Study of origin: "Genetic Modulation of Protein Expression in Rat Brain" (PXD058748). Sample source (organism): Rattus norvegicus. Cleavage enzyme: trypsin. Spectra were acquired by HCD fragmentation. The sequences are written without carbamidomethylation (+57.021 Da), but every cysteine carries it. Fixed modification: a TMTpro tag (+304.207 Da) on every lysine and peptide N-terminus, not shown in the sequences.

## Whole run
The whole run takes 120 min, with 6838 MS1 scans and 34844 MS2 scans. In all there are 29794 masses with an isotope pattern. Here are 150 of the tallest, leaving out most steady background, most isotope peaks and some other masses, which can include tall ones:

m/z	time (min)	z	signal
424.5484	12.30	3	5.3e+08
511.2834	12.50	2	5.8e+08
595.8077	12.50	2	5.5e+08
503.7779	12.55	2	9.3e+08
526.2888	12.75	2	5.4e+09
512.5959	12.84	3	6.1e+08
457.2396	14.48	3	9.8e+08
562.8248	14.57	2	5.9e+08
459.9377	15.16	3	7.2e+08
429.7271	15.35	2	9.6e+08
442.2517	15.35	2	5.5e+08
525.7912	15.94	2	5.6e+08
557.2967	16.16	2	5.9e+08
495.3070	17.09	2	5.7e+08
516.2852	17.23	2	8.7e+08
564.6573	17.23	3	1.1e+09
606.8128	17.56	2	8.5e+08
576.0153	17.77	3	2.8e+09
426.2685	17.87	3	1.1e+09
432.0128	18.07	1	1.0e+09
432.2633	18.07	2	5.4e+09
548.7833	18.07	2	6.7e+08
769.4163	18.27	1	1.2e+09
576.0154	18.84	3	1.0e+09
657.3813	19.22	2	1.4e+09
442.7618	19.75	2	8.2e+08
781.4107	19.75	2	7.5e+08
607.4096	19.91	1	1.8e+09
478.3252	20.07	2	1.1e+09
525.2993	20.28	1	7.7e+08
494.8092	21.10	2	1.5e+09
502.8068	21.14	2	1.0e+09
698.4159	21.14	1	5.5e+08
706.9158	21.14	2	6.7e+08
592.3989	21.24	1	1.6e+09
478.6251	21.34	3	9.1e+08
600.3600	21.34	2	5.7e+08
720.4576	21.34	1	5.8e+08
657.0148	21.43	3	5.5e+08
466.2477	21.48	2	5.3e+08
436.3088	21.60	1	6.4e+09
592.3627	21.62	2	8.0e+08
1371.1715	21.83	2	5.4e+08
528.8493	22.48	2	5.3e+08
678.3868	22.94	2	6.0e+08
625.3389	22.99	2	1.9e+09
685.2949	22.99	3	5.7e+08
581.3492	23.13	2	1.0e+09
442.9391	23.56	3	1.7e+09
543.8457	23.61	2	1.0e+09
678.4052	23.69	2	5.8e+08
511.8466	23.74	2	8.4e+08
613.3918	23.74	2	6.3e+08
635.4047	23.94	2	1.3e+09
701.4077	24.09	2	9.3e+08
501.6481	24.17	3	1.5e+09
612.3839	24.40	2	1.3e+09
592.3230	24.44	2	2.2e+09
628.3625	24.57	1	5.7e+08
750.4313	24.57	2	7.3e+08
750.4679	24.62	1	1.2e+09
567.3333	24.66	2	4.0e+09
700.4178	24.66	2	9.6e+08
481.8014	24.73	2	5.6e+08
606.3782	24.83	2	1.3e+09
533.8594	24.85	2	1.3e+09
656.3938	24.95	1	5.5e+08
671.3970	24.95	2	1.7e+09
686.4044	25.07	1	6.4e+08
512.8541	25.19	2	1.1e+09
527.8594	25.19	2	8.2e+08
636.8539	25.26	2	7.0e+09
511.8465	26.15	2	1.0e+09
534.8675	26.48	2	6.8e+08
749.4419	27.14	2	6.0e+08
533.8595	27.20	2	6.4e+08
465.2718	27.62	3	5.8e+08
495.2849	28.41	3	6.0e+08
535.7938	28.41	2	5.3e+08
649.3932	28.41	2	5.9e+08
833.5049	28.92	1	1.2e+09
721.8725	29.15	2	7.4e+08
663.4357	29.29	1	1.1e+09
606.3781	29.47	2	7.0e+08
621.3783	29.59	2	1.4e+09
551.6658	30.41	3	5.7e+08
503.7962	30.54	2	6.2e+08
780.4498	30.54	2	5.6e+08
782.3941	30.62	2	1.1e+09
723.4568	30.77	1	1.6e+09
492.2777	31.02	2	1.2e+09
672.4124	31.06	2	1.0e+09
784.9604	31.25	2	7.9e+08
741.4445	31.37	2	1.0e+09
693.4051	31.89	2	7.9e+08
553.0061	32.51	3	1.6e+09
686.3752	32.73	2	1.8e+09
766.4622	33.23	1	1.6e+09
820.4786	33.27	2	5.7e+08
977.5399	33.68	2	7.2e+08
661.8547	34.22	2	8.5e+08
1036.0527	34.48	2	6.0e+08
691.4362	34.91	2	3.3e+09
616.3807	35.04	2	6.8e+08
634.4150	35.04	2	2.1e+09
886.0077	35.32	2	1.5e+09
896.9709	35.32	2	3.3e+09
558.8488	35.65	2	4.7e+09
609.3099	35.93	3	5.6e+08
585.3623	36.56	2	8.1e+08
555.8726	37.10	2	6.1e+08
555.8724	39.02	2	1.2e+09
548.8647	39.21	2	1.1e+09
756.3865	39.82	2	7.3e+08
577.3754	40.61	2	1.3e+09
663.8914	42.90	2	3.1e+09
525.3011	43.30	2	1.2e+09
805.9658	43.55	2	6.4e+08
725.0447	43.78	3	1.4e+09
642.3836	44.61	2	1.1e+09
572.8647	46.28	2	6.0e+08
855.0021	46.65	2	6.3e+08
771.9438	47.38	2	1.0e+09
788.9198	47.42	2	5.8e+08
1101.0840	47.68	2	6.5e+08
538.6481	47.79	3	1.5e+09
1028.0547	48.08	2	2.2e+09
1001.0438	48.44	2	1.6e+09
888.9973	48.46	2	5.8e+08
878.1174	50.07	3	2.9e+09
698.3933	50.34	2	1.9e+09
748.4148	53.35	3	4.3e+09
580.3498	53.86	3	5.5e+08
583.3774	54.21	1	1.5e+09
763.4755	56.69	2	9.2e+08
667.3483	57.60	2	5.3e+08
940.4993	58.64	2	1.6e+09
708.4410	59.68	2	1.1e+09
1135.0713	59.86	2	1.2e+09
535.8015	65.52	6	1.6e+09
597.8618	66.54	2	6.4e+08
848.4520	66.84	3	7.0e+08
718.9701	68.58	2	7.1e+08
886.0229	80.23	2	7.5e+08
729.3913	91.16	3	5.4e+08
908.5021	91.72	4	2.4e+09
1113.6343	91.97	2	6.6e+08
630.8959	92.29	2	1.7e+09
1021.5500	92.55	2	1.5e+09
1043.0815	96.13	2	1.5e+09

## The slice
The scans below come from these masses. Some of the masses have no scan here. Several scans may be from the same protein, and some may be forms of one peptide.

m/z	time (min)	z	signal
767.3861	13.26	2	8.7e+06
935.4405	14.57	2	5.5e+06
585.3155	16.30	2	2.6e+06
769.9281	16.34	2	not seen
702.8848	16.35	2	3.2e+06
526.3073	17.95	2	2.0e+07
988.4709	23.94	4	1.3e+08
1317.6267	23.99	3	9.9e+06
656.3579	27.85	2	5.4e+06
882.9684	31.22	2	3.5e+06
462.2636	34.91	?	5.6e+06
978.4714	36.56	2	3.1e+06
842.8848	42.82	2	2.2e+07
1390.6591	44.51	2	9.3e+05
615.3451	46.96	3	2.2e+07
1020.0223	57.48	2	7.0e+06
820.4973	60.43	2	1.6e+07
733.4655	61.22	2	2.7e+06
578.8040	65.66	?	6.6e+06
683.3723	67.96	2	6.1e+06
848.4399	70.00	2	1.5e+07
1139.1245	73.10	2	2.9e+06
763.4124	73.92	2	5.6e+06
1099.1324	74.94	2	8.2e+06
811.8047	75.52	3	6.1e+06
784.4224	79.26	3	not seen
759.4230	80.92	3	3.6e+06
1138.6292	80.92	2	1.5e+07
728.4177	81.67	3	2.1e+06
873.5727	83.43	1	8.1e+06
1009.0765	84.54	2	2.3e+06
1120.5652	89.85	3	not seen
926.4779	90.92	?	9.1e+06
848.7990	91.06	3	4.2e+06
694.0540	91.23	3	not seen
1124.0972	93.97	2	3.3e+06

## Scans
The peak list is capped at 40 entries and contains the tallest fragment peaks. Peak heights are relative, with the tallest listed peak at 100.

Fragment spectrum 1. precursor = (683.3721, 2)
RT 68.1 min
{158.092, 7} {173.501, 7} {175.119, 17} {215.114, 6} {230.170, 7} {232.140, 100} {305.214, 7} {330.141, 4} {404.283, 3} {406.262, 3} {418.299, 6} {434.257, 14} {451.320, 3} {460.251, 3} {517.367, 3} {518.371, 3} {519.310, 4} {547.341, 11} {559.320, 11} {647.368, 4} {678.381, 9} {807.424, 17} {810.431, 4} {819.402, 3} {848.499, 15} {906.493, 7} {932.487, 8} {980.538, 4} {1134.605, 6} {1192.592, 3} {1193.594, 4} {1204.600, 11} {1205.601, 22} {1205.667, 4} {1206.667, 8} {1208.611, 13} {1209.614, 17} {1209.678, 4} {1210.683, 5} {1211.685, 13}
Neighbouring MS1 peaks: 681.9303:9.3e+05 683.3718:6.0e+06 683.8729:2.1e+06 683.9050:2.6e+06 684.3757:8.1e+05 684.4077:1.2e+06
ID: EIMEVLDGR
P(correct): 99%
Runners-up: none in contention
From: Coiled-coil and C2 domain-containing protein 1B (Cc2d1b, Q5FVK6)
Ions assigned: y(1)-17 = 158.09, y(1) = 175.12, y(2)-17 = 215.11, y(2) = 232.14, whole tag = 305.21, y(3)-17 = 330.14, a(1) = 406.26, b(1) = 434.26, y(4) = 460.25, b(2) = 547.34, y(5) = 559.32, b(3) = 678.38, b(4) = 807.42, y(7) = 819.40, b(5) = 906.49, y(8) = 932.49, b(7) = 1134.61

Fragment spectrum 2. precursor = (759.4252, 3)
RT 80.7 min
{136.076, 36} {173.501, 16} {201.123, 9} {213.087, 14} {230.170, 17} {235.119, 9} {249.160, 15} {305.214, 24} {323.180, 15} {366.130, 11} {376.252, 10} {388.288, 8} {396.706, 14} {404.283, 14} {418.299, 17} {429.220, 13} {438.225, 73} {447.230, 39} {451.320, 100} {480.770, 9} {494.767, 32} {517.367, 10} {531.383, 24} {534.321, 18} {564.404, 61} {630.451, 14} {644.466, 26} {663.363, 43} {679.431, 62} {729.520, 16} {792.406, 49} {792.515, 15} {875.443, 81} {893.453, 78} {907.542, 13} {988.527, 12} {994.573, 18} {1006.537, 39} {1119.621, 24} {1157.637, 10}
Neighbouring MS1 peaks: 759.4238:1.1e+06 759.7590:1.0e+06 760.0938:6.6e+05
ID: AGTEETILYSDIDLK
P(correct): 99%
Runners-up: none in contention
From: Omega-amidase NIT2 (Nit2, Q497B0)
Ions assigned: Y immonium = 136.08, whole tag = 305.21, internal YSD = 366.13, b(1) = 376.25, y(1) = 451.32, b(3) = 534.32, y(2) = 564.40, b(4) = 663.36, y(3) = 679.43, b(5) = 792.41, y(4) = 792.52, b(6)-18 = 875.44, b(6) = 893.45, y(5) = 907.54, b(7)-18 = 988.53, y(6) = 994.57, b(7) = 1006.54, b(8) = 1119.62, y(7) = 1157.64

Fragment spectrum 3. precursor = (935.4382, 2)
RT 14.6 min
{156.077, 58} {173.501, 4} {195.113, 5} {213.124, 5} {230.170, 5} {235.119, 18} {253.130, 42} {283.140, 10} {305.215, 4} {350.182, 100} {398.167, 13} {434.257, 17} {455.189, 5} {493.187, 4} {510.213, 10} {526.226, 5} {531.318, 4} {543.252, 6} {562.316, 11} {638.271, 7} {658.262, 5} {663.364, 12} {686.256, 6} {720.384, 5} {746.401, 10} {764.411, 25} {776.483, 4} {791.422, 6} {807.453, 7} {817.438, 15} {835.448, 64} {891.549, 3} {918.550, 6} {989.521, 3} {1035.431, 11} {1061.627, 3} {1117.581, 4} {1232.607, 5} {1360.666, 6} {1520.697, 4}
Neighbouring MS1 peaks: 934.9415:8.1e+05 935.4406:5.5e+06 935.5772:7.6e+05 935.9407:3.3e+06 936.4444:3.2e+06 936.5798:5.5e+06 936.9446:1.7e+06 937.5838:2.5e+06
ID: EQTTAPGQDGACPPH
P(correct): 99%
Runners-up: none in contention
From: Zinc-regulated GTPase metalloprotein activator 1 (Zng1, Q99MB4)
Ions assigned: y(1) = 156.08, internal PP = 195.11, y(2)-18 = 235.12, y(2) = 253.13, internal PGQ = 283.14, whole tag = 305.22, y(3) = 350.18, internal PGQD = 398.17, b(1) = 434.26, internal PGQDG = 455.19, y(4) = 510.21, internal PGQDGA = 526.23, b(2) = 562.32, y(6) = 638.27, b(3) = 663.36, b(4)-18 = 746.40, b(4) = 764.41, a(5) = 807.45, b(5)-18 = 817.44, b(5) = 835.45, b(7) = 989.52, y(10) = 1035.43, b(8) = 1117.58, b(9) = 1232.61, b(11) = 1360.67, b(12) = 1520.70

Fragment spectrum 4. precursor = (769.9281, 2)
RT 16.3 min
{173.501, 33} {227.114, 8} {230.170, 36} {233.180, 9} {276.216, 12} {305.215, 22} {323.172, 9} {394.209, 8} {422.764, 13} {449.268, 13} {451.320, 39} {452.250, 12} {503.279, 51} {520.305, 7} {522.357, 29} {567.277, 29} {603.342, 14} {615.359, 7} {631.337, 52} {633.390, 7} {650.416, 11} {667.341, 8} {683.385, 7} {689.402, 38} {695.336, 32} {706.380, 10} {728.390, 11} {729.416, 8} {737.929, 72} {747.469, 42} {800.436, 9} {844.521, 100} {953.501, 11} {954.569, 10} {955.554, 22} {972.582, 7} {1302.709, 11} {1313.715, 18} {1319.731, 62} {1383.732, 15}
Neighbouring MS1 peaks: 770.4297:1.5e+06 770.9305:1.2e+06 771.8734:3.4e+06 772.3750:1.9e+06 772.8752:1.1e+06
ID: M[+15.9949]DQPPQAK
P(correct): 99%
Runners-up: none in contention
From: Heat shock 70 kDa protein 4 (Hspa4, O88600)
Ions assigned: whole tag = 305.22, internal QPP = 323.17, internal PPQA = 394.21, y(5)(2+) = 422.76, y(1) = 451.32, b(1) = 452.25, b(2)-64 = 503.28, y(2) = 522.36, b(2) = 567.28, b(3)-64 = 631.34, y(3)-17 = 633.39, y(3) = 650.42, a(3) = 667.34, b(3) = 695.34, b(4)-64 = 728.39, parent-64(2+) = 737.93, y(4) = 747.47, y(5) = 844.52, b(6)-64 = 953.50, y(6)-17 = 955.55, y(6) = 972.58

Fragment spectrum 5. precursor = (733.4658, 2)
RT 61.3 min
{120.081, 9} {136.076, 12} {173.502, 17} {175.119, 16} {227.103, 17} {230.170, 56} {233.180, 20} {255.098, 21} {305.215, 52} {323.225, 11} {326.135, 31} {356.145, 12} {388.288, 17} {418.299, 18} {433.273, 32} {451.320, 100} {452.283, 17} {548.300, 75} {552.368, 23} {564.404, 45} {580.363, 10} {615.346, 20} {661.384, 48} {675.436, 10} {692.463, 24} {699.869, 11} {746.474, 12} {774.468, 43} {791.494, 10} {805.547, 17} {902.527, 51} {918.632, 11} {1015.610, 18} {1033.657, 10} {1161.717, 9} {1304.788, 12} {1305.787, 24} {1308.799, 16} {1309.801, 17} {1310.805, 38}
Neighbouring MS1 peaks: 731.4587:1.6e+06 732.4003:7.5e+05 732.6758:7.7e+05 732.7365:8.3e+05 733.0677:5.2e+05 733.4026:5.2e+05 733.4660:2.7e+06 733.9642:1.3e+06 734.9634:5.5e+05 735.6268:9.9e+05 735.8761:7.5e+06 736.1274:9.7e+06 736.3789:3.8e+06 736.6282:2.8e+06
ID: QDLLQLK
P(correct): 99%
Runners-up: none in contention
From: Exostosin-like 3 (Extl3, F7F308)
Ions assigned: whole tag = 305.22, b(1) = 433.27, y(1) = 451.32, b(2) = 548.30, y(2) = 564.40, b(3) = 661.38, y(3)-17 = 675.44, y(3) = 692.46, a(4) = 746.47, b(4) = 774.47, y(4) = 805.55, b(5) = 902.53, y(5) = 918.63, b(6) = 1015.61, y(6) = 1033.66

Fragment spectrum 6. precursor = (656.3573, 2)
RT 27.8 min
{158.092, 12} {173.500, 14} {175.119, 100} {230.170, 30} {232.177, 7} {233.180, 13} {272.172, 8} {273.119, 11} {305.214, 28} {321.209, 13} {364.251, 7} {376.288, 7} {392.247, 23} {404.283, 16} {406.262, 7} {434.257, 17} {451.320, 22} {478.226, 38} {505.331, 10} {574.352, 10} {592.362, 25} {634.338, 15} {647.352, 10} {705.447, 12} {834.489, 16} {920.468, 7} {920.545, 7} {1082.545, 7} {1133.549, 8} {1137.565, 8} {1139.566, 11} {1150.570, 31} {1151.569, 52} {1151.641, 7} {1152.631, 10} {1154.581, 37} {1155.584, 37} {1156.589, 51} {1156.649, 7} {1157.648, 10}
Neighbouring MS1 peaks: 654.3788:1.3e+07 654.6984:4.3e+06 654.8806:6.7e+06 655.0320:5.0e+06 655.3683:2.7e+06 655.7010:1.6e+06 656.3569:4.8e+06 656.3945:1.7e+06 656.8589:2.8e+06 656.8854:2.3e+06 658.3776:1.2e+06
ID: SLSLESTDR
P(correct): 99%
Runners-up: none in contention
From: Serine/threonine-protein kinase MRCK alpha (Cdc42bpa, O54874)
Ions assigned: y(1)-17 = 158.09, y(1) = 175.12, y(2)-17 = 273.12, whole tag = 305.21, a(1) = 364.25, b(1) = 392.25, y(4) = 478.23, b(2) = 505.33, b(3)-18 = 574.35, b(3) = 592.36, parent-18(2+) = 647.35, b(4) = 705.45, b(5) = 834.49, y(8) = 920.47

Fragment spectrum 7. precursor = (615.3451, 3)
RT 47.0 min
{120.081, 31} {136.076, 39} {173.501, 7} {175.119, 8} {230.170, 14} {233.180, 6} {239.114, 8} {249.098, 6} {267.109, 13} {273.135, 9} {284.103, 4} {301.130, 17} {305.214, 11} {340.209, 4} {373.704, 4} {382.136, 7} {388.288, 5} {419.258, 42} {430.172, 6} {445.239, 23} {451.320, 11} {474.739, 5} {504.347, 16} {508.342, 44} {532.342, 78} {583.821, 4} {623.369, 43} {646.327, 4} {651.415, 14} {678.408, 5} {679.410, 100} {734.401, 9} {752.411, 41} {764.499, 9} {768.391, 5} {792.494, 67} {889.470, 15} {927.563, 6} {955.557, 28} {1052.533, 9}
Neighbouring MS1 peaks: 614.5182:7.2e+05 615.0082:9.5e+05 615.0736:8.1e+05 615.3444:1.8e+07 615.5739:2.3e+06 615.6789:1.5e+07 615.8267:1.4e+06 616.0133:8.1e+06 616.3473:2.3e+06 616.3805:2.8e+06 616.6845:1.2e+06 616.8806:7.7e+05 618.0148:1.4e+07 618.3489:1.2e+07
ID: NIFIYHEDGK
P(correct): 99%
Runners-up: none in contention
From: ArfGAP with dual PH domains 1 (Adap1, A0A8I5ZRW6)
Ions assigned: F immonium = 120.08, Y immonium = 136.08, internal HE-28 = 239.11, internal HE-18 = 249.10, internal HE = 267.11, internal YH-28 = 273.14, internal YH = 301.13, whole tag = 305.21, internal HED = 382.14, b(1) = 419.26, internal YHE = 430.17, y(5)(2+) = 445.24, y(1) = 451.32, a(2) = 504.35, y(2) = 508.34, b(2) = 532.34, y(3) = 623.37, a(3) = 651.42, b(3) = 679.41, y(4)-18 = 734.40, y(4) = 752.41, a(4) = 764.50, b(4) = 792.49, y(5) = 889.47, a(5) = 927.56, b(5) = 955.56, y(6) = 1052.53

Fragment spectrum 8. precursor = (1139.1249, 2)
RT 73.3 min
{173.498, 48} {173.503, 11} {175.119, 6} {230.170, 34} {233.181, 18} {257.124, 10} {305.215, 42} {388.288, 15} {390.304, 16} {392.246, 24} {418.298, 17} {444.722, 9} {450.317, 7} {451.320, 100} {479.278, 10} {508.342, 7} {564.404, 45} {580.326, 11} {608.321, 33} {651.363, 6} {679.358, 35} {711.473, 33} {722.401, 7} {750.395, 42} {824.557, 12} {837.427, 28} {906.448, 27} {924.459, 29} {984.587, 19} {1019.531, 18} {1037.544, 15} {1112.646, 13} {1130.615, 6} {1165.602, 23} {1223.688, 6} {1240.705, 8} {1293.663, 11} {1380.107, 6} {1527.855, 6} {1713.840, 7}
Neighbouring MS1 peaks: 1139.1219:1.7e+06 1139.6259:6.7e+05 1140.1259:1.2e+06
ID: SSEAASSIQQCLFLK
P(correct): 99%
Runners-up: none in contention
From: E3 ubiquitin-protein ligase TRIM32 (Trim32, Q66H79)
Ions assigned: internal QQ = 257.12, whole tag = 305.22, b(1) = 392.25, y(1) = 451.32, b(2) = 479.28, y(2) = 564.40, a(3) = 580.33, b(3) = 608.32, a(4) = 651.36, b(4) = 679.36, y(3) = 711.47, a(5) = 722.40, b(5) = 750.40, y(4) = 824.56, b(6) = 837.43, b(7)-18 = 906.45, b(7) = 924.46, y(5) = 984.59, b(8)-18 = 1019.53, b(8) = 1037.54, y(6) = 1112.65, parent-17(2+) = 1130.62, b(9) = 1165.60, y(7)-17 = 1223.69, y(7) = 1240.71, b(10) = 1293.66, y(10) = 1527.86, b(13) = 1713.84

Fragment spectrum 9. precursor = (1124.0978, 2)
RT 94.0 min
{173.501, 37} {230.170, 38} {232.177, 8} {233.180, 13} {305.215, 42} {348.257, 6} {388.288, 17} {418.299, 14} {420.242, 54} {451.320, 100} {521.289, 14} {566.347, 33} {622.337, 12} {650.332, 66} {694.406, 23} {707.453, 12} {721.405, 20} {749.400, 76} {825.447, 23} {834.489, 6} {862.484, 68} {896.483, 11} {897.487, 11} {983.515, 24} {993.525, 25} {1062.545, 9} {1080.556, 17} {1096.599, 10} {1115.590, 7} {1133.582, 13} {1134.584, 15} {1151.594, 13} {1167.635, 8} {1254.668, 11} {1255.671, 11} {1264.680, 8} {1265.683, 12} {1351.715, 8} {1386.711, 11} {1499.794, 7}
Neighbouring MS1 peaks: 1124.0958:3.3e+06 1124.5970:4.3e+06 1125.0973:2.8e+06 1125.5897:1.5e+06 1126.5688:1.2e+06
ID: DTEVLMSALSAMQDK
P(correct): 99%
Runners-up: none in contention
From: Macoilin (Maco1, Q4V7D3)
Ions assigned: whole tag = 305.22, b(1) = 420.24, y(1) = 451.32, b(2) = 521.29, y(2) = 566.35, a(3) = 622.34, b(3) = 650.33, y(3) = 694.41, a(4) = 721.41, b(4) = 749.40, y(4) = 825.45, a(5) = 834.49, b(5) = 862.48, y(5) = 896.48, y(5) M+1 = 897.49, y(6) = 983.52, b(6) = 993.53, b(7)-18 = 1062.55, b(7) = 1080.56, y(7) = 1096.60, parent-17(2+) = 1115.59, b(8)-18 = 1133.58, b(8)-18 M+1 = 1134.58, b(8) = 1151.59, y(8) = 1167.64, y(9) = 1254.67, y(9) M+1 = 1255.67, b(9) = 1264.68, b(10) = 1351.72

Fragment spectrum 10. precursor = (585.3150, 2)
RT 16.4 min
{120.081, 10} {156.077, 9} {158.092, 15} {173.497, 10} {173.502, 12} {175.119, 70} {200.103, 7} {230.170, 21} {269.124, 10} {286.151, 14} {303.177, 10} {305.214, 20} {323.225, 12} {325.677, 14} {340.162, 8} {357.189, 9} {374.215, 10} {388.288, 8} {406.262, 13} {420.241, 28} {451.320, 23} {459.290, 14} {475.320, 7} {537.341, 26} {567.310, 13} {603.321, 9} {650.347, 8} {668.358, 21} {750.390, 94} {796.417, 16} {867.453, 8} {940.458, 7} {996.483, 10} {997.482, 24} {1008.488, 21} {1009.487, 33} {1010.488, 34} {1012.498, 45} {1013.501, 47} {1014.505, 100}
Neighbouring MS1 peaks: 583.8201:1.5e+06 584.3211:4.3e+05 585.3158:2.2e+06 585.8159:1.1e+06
ID: DFTQAQR
P(correct): 99%
Runners-up: none in contention
From: Reelin (Reln, P58751)
Ions assigned: F immonium = 120.08, y(1)-17 = 158.09, y(1) = 175.12, y(2)-17 = 286.15, y(2) = 303.18, whole tag = 305.21, y(3)-17 = 357.19, y(3) = 374.22, b(1) = 420.24, b(2) = 567.31, y(5) = 603.32, b(3)-18 = 650.35, b(3) = 668.36, y(6) = 750.39, b(4) = 796.42, b(5) = 867.45

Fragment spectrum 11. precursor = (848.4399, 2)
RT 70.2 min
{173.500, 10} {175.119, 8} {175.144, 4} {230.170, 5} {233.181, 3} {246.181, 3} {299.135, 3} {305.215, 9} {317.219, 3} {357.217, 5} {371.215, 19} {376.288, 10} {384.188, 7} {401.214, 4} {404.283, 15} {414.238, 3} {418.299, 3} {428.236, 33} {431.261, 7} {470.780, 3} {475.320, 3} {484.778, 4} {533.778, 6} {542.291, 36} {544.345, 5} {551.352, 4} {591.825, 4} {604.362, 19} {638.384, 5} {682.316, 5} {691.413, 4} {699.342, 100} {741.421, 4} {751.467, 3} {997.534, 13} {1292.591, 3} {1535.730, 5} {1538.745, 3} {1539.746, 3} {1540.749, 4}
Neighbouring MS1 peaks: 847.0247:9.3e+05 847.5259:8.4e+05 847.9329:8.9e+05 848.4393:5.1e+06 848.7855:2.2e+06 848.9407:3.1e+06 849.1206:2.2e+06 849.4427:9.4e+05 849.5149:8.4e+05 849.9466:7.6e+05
ID: VFSLMDPNSPER
P(correct): 99%
Runners-up: none in contention
From: Sad1 and UNC84 domain containing 1 (Get4, A0A8I6A965)
Ions assigned: y(1) = 175.12, internal PNS = 299.14, whole tag = 305.22, a(1) = 376.29, y(3)-17 = 384.19, y(3) = 401.21, b(1) = 404.28, b(2) = 551.35, b(3) = 638.38, y(6)-17 = 682.32, y(6) = 699.34, b(4) = 751.47, b(6) = 997.53, y(11) = 1292.59

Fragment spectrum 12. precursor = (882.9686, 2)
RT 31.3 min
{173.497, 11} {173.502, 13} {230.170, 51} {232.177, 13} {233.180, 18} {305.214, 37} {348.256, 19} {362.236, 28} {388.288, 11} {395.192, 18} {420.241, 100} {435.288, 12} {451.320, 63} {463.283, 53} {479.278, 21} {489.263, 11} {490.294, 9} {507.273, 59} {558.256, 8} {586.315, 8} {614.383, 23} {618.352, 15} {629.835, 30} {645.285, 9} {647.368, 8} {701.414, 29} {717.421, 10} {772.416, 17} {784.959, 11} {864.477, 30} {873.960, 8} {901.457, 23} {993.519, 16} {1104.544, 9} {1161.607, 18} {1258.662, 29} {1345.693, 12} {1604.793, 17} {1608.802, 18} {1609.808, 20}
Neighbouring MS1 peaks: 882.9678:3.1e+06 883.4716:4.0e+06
ID: DSPPAEYSYK
P(correct): 99%
Runners-up: none in contention
From: Choline/ethanolamine transporter FLVCR1 (Flvcr1, M0RB11)
Ions assigned: whole tag = 305.21, internal PPAE = 395.19, b(1) = 420.24, y(1) = 451.32, a(2) = 479.28, b(2)-18 = 489.26, b(2) = 507.27, internal PPAEY = 558.26, b(3)-18 = 586.32, y(2) = 614.38, y(8)(2+) = 629.84, internal PPAEYS = 645.29, y(3) = 701.41, b(5) = 772.42, y(4) = 864.48, parent-18(2+) = 873.96, b(6) = 901.46, y(5) = 993.52, y(7) = 1161.61, y(8) = 1258.66, y(9) = 1345.69

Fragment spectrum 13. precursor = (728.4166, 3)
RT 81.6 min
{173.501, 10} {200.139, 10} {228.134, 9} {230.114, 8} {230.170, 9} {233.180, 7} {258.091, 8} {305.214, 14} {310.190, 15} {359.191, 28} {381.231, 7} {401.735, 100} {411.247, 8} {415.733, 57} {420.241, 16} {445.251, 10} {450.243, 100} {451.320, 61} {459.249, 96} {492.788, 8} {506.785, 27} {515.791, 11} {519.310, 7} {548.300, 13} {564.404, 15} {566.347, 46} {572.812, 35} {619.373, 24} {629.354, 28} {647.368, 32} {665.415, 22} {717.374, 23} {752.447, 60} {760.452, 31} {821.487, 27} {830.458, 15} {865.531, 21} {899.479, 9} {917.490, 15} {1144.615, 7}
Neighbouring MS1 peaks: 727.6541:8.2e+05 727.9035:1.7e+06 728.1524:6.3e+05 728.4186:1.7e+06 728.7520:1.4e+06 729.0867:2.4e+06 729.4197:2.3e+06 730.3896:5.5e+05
ID: ENVIM[+15.9949]TQILPCIK
P(correct): 99%
Runners-up: none in contention
From: Protein phosphatase 2 scaffold subunit A alpha (Ppp2r1a, A0ABK0M661)
Ions assigned: whole tag = 305.21, y(4)(2+) = 411.25, y(1) = 451.32, b(2) = 548.30, y(2) = 564.40, a(3) = 619.37, b(3)-18 = 629.35, b(3) = 647.37, b(4) = 760.45, y(4) = 821.49

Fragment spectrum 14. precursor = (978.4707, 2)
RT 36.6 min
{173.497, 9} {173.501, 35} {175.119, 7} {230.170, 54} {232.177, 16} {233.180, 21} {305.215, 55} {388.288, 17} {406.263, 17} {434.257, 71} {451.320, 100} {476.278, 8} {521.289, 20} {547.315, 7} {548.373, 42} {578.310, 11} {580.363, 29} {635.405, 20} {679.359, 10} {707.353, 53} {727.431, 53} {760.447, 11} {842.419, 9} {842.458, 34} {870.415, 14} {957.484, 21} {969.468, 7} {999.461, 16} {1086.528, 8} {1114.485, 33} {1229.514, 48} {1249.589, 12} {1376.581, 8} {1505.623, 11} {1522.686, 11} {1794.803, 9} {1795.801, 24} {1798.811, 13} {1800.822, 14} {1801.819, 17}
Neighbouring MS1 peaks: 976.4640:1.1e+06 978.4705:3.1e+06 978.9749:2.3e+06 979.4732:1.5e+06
ID: ESGEYEDDFEK
P(correct): 99%
Runners-up: none in contention
From: Coiled-coil domain-containing protein 181 (Ccdc181, Q6AYN9)
Ions assigned: whole tag = 305.22, a(1) = 406.26, b(1) = 434.26, y(1) = 451.32, b(2) = 521.29, b(3) = 578.31, y(2) = 580.36, a(4) = 679.36, b(4) = 707.35, y(3) = 727.43, a(5) = 842.42, y(4) = 842.46, b(5) = 870.42, y(5) = 957.48, parent-18(2+) = 969.47, b(6) = 999.46, y(6) = 1086.53, b(7) = 1114.49, b(8) = 1229.51, y(7) = 1249.59, b(9) = 1376.58, b(10) = 1505.62, y(10) = 1522.69

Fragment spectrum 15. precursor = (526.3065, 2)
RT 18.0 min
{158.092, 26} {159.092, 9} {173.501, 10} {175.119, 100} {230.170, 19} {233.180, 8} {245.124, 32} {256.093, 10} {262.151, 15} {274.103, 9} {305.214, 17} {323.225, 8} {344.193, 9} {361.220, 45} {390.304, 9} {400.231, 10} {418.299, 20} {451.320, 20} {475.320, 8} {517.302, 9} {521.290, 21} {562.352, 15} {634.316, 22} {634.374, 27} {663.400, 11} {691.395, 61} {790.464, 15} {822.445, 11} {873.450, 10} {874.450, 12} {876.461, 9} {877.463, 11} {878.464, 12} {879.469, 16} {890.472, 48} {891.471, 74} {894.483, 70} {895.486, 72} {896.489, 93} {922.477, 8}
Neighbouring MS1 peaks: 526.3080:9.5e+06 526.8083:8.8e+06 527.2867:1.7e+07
ID: LGSEVSR
P(correct): 99%
Runners-up: none in contention
From: RAB11-binding protein RELCH (Relch, A0A8I5ZRA1)
Ions assigned: y(1)-17 = 158.09, y(1) = 175.12, y(2)-17 = 245.12, internal GSE-18 = 256.09, y(2) = 262.15, internal GSE = 274.10, whole tag = 305.21, y(3)-17 = 344.19, y(3) = 361.22, a(1) = 390.30, b(1) = 418.30, b(2) = 475.32, parent-18(2+) = 517.30, b(3) = 562.35, y(6) = 634.32, a(4) = 663.40, b(4) = 691.40, b(5) = 790.46

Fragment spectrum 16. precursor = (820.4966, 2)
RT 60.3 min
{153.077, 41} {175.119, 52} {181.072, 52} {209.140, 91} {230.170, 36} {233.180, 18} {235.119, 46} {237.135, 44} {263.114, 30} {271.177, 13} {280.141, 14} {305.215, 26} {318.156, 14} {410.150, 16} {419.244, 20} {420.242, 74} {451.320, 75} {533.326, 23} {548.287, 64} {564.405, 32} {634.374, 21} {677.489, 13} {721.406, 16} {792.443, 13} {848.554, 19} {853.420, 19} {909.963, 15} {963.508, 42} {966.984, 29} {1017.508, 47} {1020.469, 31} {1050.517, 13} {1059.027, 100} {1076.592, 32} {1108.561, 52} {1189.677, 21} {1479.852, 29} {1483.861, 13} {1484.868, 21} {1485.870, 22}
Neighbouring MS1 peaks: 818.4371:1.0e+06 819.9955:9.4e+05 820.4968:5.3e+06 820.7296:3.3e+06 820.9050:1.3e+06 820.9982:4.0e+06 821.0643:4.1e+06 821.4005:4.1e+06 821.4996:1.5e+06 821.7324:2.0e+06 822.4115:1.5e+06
ID: DLTSAGNLLK
P(correct): 99%
Runners-up: none in contention
From: Spectrin alpha chain, erythrocytic 1 (Spta1, D4A678)
Ions assigned: whole tag = 305.22, b(1) = 420.24, y(1) = 451.32, b(2) = 533.33, y(2) = 564.41, b(3) = 634.37, y(3) = 677.49, b(4) = 721.41, b(5) = 792.44, y(5) = 848.55, b(7) = 963.51, b(8) = 1076.59, b(9) = 1189.68

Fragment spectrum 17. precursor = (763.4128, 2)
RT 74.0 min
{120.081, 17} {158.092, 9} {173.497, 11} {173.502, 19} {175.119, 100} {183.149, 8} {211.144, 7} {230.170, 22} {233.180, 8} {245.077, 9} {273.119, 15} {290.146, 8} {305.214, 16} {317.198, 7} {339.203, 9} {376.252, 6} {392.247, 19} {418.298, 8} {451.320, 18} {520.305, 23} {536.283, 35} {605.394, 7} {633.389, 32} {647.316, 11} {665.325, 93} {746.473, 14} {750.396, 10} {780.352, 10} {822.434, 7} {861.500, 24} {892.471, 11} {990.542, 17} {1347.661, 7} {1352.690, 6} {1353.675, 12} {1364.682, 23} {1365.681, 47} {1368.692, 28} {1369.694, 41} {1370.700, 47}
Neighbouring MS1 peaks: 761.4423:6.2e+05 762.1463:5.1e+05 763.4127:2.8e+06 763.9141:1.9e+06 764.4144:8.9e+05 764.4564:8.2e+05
ID: SQLIDEFVDR
P(correct): 99%
Runners-up: none in contention
From: Cohesin subunit SA (Stag1, A0A8I6ADB5)
Ions assigned: F immonium = 120.08, y(1)-17 = 158.09, y(1) = 175.12, internal DE = 245.08, y(2)-17 = 273.12, y(2) = 290.15, whole tag = 305.21, b(1) = 392.25, b(2) = 520.31, y(4) = 536.28, a(3) = 605.39, b(3) = 633.39, y(5)-18 = 647.32, y(5) = 665.33, b(4) = 746.47, y(6) = 780.35, b(5) = 861.50, b(6) = 990.54

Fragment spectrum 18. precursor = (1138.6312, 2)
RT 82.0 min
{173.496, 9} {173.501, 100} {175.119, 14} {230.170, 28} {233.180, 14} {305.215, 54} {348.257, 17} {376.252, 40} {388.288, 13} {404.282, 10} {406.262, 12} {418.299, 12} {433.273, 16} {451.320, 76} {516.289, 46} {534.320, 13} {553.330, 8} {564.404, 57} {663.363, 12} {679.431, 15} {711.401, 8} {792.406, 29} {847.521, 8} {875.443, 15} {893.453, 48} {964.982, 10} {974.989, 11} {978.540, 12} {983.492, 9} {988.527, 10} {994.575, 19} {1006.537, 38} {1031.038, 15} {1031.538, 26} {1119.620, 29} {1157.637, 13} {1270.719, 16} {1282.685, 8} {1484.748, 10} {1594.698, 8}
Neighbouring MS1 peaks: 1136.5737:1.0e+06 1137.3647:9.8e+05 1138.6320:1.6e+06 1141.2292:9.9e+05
Same neutral mass as scan 2, in a different charge state. The peaks in common include scan 2's b(6), b(7), b(8), y(1), y(2), y(3), y(6) and y(7).
ID: AGTEETILYSDIDLK
P(correct): 99%
Runners-up: none in contention
From: Omega-amidase NIT2 (Nit2, Q497B0)
Ions assigned: whole tag = 305.22, a(1) = 348.26, b(1) = 376.25, b(2) = 433.27, y(1) = 451.32, b(3) = 534.32, y(2) = 564.40, b(4) = 663.36, y(3) = 679.43, b(5) = 792.41, b(6)-18 = 875.44, b(6) = 893.45, a(7) = 978.54, b(7)-18 = 988.53, y(6) = 994.58, b(7) = 1006.54, b(8) = 1119.62, y(7) = 1157.64, y(8) = 1270.72, b(9) = 1282.69, b(11) = 1484.75

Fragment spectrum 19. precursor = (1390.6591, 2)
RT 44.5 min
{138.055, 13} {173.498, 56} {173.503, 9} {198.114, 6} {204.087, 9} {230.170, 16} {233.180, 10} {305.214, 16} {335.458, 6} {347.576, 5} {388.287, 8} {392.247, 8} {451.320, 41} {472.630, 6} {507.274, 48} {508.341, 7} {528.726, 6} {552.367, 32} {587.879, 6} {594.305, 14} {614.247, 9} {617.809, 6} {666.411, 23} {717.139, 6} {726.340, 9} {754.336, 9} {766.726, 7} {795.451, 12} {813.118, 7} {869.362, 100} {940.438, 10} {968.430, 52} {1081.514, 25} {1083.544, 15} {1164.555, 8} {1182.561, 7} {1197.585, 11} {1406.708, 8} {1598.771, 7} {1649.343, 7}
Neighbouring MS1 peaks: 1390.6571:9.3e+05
ID: SDSCDVLTGACLNCQENTK
P(correct): 99%
Runners-up: none in contention
From: Multiple epidermal growth factor-like domains protein 9 (Megf9, A6J807)
Ions assigned: whole tag = 305.21, b(1) = 392.25, y(1) = 451.32, b(2) = 507.27, y(2) = 552.37, b(3) = 594.31, y(3) = 666.41, a(4) = 726.34, b(4) = 754.34, y(4) = 795.45, b(5) = 869.36, a(6) = 940.44, b(6) = 968.43, b(7) = 1081.51, y(6) = 1083.54, b(8)-18 = 1164.56, b(8) = 1182.56, y(7) = 1197.59, y(11) = 1598.77

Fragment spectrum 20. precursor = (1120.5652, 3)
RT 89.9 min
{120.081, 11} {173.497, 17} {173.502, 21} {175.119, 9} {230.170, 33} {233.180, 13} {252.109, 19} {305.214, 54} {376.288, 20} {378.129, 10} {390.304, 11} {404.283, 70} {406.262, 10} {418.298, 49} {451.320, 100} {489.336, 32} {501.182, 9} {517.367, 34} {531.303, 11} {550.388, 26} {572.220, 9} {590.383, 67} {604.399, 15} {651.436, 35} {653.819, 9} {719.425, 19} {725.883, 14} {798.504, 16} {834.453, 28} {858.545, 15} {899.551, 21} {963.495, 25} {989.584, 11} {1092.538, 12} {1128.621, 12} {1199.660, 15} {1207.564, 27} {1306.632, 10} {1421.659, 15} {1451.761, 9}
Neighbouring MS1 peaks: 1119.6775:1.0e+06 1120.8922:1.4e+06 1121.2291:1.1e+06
ID: VLSDDEEDVDFDIIHNANDTFTVK
P(correct): 99%
Runners-up: none in contention
From: Filamin B (Flnb, A0A0G2JXT8)
Ions assigned: F immonium = 120.08, internal HN = 252.11, whole tag = 305.21, a(1) = 376.29, internal DFD = 378.13, b(1) = 404.28, y(1) = 451.32, b(2) = 517.37, y(2) = 550.39, b(3) = 604.40, y(3) = 651.44, b(4) = 719.43, y(10)(2+) = 725.88, y(4) = 798.50, b(5) = 834.45, y(5) = 899.55, b(6) = 963.50, b(7) = 1092.54, y(7) = 1128.62, y(8) = 1199.66, b(8) = 1207.56, b(9) = 1306.63, b(10) = 1421.66

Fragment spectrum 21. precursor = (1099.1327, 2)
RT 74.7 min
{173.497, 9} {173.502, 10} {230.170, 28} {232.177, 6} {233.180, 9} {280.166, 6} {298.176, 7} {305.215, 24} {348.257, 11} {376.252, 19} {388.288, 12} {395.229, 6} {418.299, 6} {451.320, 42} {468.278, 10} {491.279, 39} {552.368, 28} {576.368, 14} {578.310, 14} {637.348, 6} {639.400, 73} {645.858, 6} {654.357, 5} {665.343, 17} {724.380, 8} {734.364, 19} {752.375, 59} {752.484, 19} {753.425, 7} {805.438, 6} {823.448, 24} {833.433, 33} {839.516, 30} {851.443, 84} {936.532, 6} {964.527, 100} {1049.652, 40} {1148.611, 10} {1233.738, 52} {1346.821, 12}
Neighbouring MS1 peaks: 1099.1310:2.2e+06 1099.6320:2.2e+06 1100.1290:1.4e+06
ID: ADSSSVLPSPLSISTK
P(correct): 99%
Runners-up: none in contention
From: TBC1 domain family member 9B (Tbc1d9b, F1LRL4)
Ions assigned: internal LPS-18 = 280.17, internal LPS = 298.18, whole tag = 305.22, a(1) = 348.26, b(1) = 376.25, internal LPSP = 395.23, y(1) = 451.32, b(2) = 491.28, y(2) = 552.37, b(3) = 578.31, a(4) = 637.35, y(3) = 639.40, b(4) = 665.34, a(5) = 724.38, b(5)-18 = 734.36, b(5) = 752.38, y(4) = 752.48, a(6) = 823.45, b(6)-18 = 833.43, y(5) = 839.52, b(6) = 851.44, a(7) = 936.53, b(7) = 964.53, y(7) = 1049.65, b(9) = 1148.61, y(9) = 1233.74, y(10) = 1346.82

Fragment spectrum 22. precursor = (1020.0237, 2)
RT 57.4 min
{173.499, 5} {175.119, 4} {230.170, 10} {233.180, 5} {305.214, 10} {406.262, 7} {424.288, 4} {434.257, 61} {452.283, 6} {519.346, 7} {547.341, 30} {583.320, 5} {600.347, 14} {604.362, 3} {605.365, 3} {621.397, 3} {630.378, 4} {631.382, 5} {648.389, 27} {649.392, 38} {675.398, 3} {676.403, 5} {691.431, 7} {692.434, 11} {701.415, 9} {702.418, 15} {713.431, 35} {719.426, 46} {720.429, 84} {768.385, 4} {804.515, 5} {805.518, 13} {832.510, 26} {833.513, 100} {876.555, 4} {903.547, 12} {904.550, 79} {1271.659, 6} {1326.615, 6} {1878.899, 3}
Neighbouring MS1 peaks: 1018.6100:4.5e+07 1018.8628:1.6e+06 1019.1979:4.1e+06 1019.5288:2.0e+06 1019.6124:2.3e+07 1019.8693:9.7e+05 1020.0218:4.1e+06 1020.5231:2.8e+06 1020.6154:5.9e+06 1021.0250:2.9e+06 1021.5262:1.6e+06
ID: FNSDTNEVDIPLNTR
P(correct): 90%
Runners-up: none in contention
From: Bone morphogenetic protein receptor type-1A (Bmpr1a, Q78EA7)
Ions assigned: y(1) = 175.12, whole tag = 305.21, a(1) = 424.29, b(1) = 452.28, y(5)-17 = 583.32, y(5) = 600.35, y(6) = 713.43, b(4) = 768.39, y(11) = 1271.66, b(9) = 1326.62

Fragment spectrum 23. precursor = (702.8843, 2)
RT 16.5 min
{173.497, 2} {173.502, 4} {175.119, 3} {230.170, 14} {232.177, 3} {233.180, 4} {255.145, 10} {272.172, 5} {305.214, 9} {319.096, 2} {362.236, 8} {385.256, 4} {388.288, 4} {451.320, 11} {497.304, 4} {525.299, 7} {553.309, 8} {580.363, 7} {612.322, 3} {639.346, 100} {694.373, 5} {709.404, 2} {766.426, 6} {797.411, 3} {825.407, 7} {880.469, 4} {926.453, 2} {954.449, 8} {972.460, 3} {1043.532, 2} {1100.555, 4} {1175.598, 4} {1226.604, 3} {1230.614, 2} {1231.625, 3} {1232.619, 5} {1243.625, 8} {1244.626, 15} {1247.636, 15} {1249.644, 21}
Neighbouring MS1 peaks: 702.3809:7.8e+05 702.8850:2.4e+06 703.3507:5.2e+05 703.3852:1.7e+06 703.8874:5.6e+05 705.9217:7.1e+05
ID: GYNGEEK
P(correct): 99%
Runners-up: none in contention
From: Tyrosine-protein phosphatase non-receptor type 5 (Ptpn5, P35234)
Ions assigned: whole tag = 305.21, b(1) = 362.24, y(1) = 451.32, a(2) = 497.30, b(2) = 525.30, y(2) = 580.36, b(3) = 639.35, parent-17(2+) = 694.37, y(3) = 709.40, y(4) = 766.43, a(5) = 797.41, b(5) = 825.41, y(5) = 880.47, a(6) = 926.45, b(6) = 954.45, y(6) = 1043.53

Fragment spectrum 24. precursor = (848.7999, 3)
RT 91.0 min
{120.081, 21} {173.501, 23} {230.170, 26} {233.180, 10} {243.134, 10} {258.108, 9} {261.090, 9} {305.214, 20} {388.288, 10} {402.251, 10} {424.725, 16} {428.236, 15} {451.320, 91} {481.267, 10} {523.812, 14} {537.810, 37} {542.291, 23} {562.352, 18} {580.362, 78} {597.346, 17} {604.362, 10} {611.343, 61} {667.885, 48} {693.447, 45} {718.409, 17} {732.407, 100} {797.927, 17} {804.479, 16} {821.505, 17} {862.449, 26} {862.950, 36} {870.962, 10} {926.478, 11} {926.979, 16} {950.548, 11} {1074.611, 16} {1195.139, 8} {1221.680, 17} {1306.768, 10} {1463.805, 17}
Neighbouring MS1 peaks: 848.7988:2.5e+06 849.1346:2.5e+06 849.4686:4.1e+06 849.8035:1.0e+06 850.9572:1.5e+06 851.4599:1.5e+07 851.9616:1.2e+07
ID: EREELLFLEMEQLEK
P(correct): 99%
Runners-up: none in contention
From: Protein phosphatase 4, regulatory subunit 4 (Ppp4r4, A0A8I6ADF5)
Ions assigned: F immonium = 120.08, internal EL = 243.13, internal EQ = 258.11, internal EM = 261.09, whole tag = 305.21, y(4)-18(2+) = 402.25, b(4)(2+) = 424.73, y(1) = 451.32, b(5)(2+) = 481.27, b(6)(2+) = 537.81, y(2)-18 = 562.35, y(2) = 580.36, b(7)(2+) = 611.34, b(8)(2+) = 667.89, y(3) = 693.45, b(9)(2+) = 732.41, b(10)(2+) = 797.93, y(4)-17 = 804.48, y(4) = 821.51, b(11)(2+) = 862.45, b(11)(2+) M+1 = 862.95, b(12)(2+) = 926.48, b(12)(2+) M+1 = 926.98, y(5) = 950.55, b(6) = 1074.61, b(7) = 1221.68, b(9) = 1463.81

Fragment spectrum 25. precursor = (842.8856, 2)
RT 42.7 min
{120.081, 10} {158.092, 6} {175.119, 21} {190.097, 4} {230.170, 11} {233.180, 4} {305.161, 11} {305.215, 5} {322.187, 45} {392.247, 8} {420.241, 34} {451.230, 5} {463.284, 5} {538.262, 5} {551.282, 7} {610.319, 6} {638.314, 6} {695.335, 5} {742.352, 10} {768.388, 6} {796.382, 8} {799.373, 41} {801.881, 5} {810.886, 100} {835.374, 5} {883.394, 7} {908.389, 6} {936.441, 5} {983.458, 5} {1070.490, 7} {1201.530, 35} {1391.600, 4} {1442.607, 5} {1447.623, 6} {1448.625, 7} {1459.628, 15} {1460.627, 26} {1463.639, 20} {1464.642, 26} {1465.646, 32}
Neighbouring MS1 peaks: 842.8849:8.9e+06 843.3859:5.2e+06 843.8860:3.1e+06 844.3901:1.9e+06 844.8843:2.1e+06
ID: DMSGTM[+15.9949]GFSEFR
P(correct): 99%
Runners-up: none in contention
From: Sorcin (Sri, A0ABK0LNI2)
Ions assigned: F immonium = 120.08, y(1)-17 = 158.09, y(1) = 175.12, y(2)-17 = 305.16, whole tag = 305.22, y(2) = 322.19, a(1) = 392.25, b(1) = 420.24, y(3) = 451.23, y(4) = 538.26, b(2) = 551.28, a(3) = 610.32, b(3) = 638.31, b(4) = 695.34, y(6) = 742.35, a(5) = 768.39, b(5) = 796.38, parent-64(2+) = 810.89, b(7)-64 = 936.44, y(9)-64 = 983.46, y(10)-64 = 1070.49, y(11)-64 = 1201.53

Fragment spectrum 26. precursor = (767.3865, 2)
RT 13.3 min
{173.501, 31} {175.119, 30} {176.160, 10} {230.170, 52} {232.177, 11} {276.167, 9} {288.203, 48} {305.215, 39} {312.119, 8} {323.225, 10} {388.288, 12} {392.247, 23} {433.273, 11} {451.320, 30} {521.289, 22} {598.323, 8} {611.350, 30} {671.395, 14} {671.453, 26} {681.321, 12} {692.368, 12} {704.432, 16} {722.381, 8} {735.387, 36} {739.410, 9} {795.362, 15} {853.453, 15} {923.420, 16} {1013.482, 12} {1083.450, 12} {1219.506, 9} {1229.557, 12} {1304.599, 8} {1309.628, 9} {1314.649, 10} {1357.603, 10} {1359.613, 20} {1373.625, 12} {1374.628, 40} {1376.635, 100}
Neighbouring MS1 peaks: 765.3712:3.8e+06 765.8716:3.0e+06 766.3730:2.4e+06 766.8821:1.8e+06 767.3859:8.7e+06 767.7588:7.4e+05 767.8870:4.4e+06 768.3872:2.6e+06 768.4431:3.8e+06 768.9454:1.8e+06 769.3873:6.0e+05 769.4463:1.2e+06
ID: SECNQCK
P(correct): 99%
Runners-up: none in contention
From: RNA-binding protein FUS (Fus, F7FDP3)
Ions assigned: whole tag = 305.22, b(1) = 392.25, y(1) = 451.32, b(2) = 521.29, y(2) = 611.35, b(3) = 681.32, y(3)-17 = 722.38, y(3) = 739.41, b(4) = 795.36, y(4) = 853.45, b(5) = 923.42, y(5) = 1013.48, b(6) = 1083.45

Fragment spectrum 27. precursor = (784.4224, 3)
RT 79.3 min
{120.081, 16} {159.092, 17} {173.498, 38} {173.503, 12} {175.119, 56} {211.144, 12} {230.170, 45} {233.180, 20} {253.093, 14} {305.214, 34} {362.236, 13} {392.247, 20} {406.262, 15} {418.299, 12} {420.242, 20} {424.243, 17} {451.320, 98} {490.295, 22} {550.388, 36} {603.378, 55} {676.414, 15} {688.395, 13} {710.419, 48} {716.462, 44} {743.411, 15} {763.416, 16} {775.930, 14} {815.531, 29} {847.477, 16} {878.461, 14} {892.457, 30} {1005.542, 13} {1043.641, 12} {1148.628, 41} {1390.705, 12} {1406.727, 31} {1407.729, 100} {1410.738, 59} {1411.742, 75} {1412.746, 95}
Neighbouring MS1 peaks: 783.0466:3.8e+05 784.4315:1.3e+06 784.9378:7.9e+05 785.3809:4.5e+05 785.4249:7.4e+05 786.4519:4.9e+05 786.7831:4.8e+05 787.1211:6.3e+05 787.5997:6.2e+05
ID: GQLLVLDCWDHCVK
P(correct): 99%
Runners-up: none in contention
From: E3 ubiquitin-protein ligase TRIM32 (Trim32, Q66H79)
Ions assigned: W immonium = 159.09, whole tag = 305.21, b(1) = 362.24, y(4)(2+) = 424.24, y(1) = 451.32, b(2) = 490.30, y(2) = 550.39, b(3) = 603.38, y(3) = 710.42, b(4) = 716.46, b(5) = 815.53, y(4) = 847.48, b(7) = 1043.64

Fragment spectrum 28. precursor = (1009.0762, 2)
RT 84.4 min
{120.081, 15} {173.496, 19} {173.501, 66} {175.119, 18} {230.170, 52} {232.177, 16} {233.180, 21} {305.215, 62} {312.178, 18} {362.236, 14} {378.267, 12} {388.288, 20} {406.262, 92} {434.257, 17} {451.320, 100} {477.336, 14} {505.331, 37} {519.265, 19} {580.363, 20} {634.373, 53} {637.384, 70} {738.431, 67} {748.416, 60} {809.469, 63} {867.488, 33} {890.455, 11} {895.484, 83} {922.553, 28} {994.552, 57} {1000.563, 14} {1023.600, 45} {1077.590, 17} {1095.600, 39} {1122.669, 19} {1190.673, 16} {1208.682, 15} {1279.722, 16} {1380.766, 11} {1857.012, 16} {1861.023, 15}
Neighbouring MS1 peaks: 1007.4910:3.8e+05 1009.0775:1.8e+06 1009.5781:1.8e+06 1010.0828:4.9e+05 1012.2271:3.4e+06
ID: TVENFVTLATGEK
P(correct): 99%
Runners-up: none in contention
From: Peptidyl-prolyl cis-trans isomerase (Ppic, A0A8I5ZN96)
Ions assigned: F immonium = 120.08, whole tag = 305.22, a(1) = 378.27, b(1) = 406.26, y(1) = 451.32, a(2) = 477.34, b(2) = 505.33, y(2) = 580.36, b(3) = 634.37, y(3) = 637.38, y(4) = 738.43, b(4) = 748.42, y(5) = 809.47, a(5) = 867.49, b(5) = 895.48, y(6) = 922.55, b(6) = 994.55, parent-17(2+) = 1000.56, y(7) = 1023.60, b(7)-18 = 1077.59, b(7) = 1095.60, y(8) = 1122.67, b(8)-18 = 1190.67, b(8) = 1208.68, b(9) = 1279.72, b(10) = 1380.77

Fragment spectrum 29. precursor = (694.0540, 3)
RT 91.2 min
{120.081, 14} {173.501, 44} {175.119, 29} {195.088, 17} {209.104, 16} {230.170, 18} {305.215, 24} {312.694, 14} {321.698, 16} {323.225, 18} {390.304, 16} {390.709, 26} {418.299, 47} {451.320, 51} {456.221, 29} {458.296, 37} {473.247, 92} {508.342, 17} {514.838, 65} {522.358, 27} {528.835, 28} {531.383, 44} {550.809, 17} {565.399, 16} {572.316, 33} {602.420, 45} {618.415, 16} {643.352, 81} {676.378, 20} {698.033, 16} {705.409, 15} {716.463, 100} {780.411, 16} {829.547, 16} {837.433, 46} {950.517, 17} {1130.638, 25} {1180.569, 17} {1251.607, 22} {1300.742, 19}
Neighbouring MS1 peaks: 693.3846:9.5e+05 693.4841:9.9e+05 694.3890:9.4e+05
ID: LLANLADDLGHAVPNSR
P(correct): 99%
Runners-up: none in contention
From: Large ribosomal subunit protein mL50 (ENSRNOG00000068816, A0A8I6AF38)
Ions assigned: y(1) = 175.12, internal GH = 195.09, internal HA = 209.10, whole tag = 305.22, a(1) = 390.30, y(7)(2+) = 390.71, b(1) = 418.30, y(4)-17 = 456.22, y(4) = 473.25, b(2) = 531.38, y(5) = 572.32, b(3) = 602.42, y(6) = 643.35, b(4) = 716.46, y(7) = 780.41, b(5) = 829.55, y(8) = 837.43, y(9) = 950.52, b(8) = 1130.64, y(11) = 1180.57, y(12) = 1251.61, b(10) = 1300.74

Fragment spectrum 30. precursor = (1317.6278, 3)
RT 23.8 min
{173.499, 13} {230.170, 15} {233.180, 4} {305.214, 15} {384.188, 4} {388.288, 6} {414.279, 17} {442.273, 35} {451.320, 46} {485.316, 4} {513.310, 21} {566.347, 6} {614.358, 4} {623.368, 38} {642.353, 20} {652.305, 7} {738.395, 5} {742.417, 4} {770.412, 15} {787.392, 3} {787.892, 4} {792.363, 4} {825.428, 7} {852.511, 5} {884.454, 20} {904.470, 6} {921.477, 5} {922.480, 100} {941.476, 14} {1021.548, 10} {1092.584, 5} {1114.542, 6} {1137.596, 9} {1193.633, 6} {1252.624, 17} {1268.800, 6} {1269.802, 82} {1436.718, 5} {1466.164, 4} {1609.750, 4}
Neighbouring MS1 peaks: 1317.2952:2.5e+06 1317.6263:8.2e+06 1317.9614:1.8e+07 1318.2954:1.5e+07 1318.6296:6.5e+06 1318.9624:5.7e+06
ID: HAEQNGPVDGQGDNPGTQAAEHGADTAVPSDGDK
P(correct): 99%
Runners-up: none in contention
From: Heat shock 70 kDa protein 4 (Hspa4, O88600)
Ions assigned: whole tag = 305.21, internal PGTQ = 384.19, a(1) = 414.28, b(1) = 442.27, y(1) = 451.32, a(2) = 485.32, b(2) = 513.31, y(2) = 566.35, a(3) = 614.36, y(3) = 623.37, b(3) = 642.35, y(4) = 738.40, a(4) = 742.42, b(4) = 770.41, y(13)(2+) = 787.39, y(13)(2+) M+1 = 787.89, y(5) = 825.43, b(5) = 884.45, y(6)-18 = 904.47, y(6) = 922.48, b(6) = 941.48, y(7) = 1021.55, y(8) = 1092.58, y(20)(2+) = 1114.54, b(8) = 1137.60, y(9) = 1193.63, b(9) = 1252.62, y(12) = 1436.72, b(13) = 1609.75

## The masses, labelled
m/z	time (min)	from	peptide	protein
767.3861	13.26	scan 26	SECNQCK	Fus
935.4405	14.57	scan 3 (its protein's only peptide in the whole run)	EQTTAPGQDGACPPH	Zng1 (rests on one peptide)
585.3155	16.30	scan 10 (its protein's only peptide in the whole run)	DFTQAQR	Reln (rests on one peptide)
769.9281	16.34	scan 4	M[+15.9949]DQPPQAK	Hspa4
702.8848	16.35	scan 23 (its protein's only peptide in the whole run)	GYNGEEK	Ptpn5 (rests on one peptide)
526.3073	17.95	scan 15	LGSEVSR	Relch
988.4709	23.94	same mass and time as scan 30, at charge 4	HAEQNGPVDGQGDNPGTQAAEHGADTAVPSDGDK	Hspa4
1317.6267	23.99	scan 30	HAEQNGPVDGQGDNPGTQAAEHGADTAVPSDGDK	Hspa4
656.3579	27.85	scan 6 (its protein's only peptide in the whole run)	SLSLESTDR	Cdc42bpa (rests on one peptide)
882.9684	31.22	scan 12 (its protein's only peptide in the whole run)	DSPPAEYSYK	Flvcr1 (rests on one peptide)
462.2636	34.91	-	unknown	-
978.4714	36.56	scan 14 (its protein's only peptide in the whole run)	ESGEYEDDFEK	Ccdc181 (rests on one peptide)
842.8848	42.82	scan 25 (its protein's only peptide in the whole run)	DMSGTM[+15.9949]GFSEFR	Sri (rests on one peptide)
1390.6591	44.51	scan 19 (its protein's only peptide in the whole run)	SDSCDVLTGACLNCQENTK	Megf9 (rests on one peptide)
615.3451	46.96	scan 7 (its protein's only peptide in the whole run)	NIFIYHEDGK	Adap1 (rests on one peptide)
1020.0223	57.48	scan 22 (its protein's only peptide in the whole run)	FNSDTNEVDIPLNTR	Bmpr1a (rests on one peptide)
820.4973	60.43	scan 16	DLTSAGNLLK	Spta1
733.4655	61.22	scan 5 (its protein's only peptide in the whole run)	QDLLQLK	Extl3 (rests on one peptide)
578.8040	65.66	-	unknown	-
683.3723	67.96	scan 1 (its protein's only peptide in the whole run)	EIMEVLDGR	Cc2d1b (rests on one peptide)
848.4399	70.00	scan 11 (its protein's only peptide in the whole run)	VFSLMDPNSPER	Get4 (rests on one peptide)
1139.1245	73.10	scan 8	SSEAASSIQQCLFLK	Trim32
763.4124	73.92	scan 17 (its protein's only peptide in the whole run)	SQLIDEFVDR	Stag1 (rests on one peptide)
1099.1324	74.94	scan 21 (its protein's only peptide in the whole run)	ADSSSVLPSPLSISTK	Tbc1d9b (rests on one peptide)
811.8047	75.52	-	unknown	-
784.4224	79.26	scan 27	GQLLVLDCWDHCVK	Trim32
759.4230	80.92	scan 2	AGTEETILYSDIDLK	Nit2
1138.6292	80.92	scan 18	AGTEETILYSDIDLK	Nit2
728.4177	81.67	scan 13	ENVIM[+15.9949]TQILPCIK	Ppp2r1a
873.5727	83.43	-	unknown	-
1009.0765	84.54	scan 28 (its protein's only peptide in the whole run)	TVENFVTLATGEK	Ppic (rests on one peptide)
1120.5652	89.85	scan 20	VLSDDEEDVDFDIIHNANDTFTVK	Flnb
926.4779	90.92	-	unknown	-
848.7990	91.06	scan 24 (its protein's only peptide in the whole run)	EREELLFLEMEQLEK	Ppp4r4 (rests on one peptide)
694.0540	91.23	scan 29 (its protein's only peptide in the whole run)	LLANLADDLGHAVPNSR	Large ribosomal subunit protein mL50 (A0A8I6AF38) (rests on one peptide)
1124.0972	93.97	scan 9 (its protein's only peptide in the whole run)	DTEVLMSALSAMQDK	Maco1 (rests on one peptide)

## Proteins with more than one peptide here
- Scans 4 and 30: 2 peptides of Heat shock 70 kDa protein 4 (Hspa4, O88600). These scans cover residues 561-568 and 799-832 of its 840 residues.
- Scans 8 and 27: 2 peptides of E3 ubiquitin-protein ligase TRIM32 (Trim32, Q66H79). These scans cover residues 347-361 and 630-643 of its 655 residues.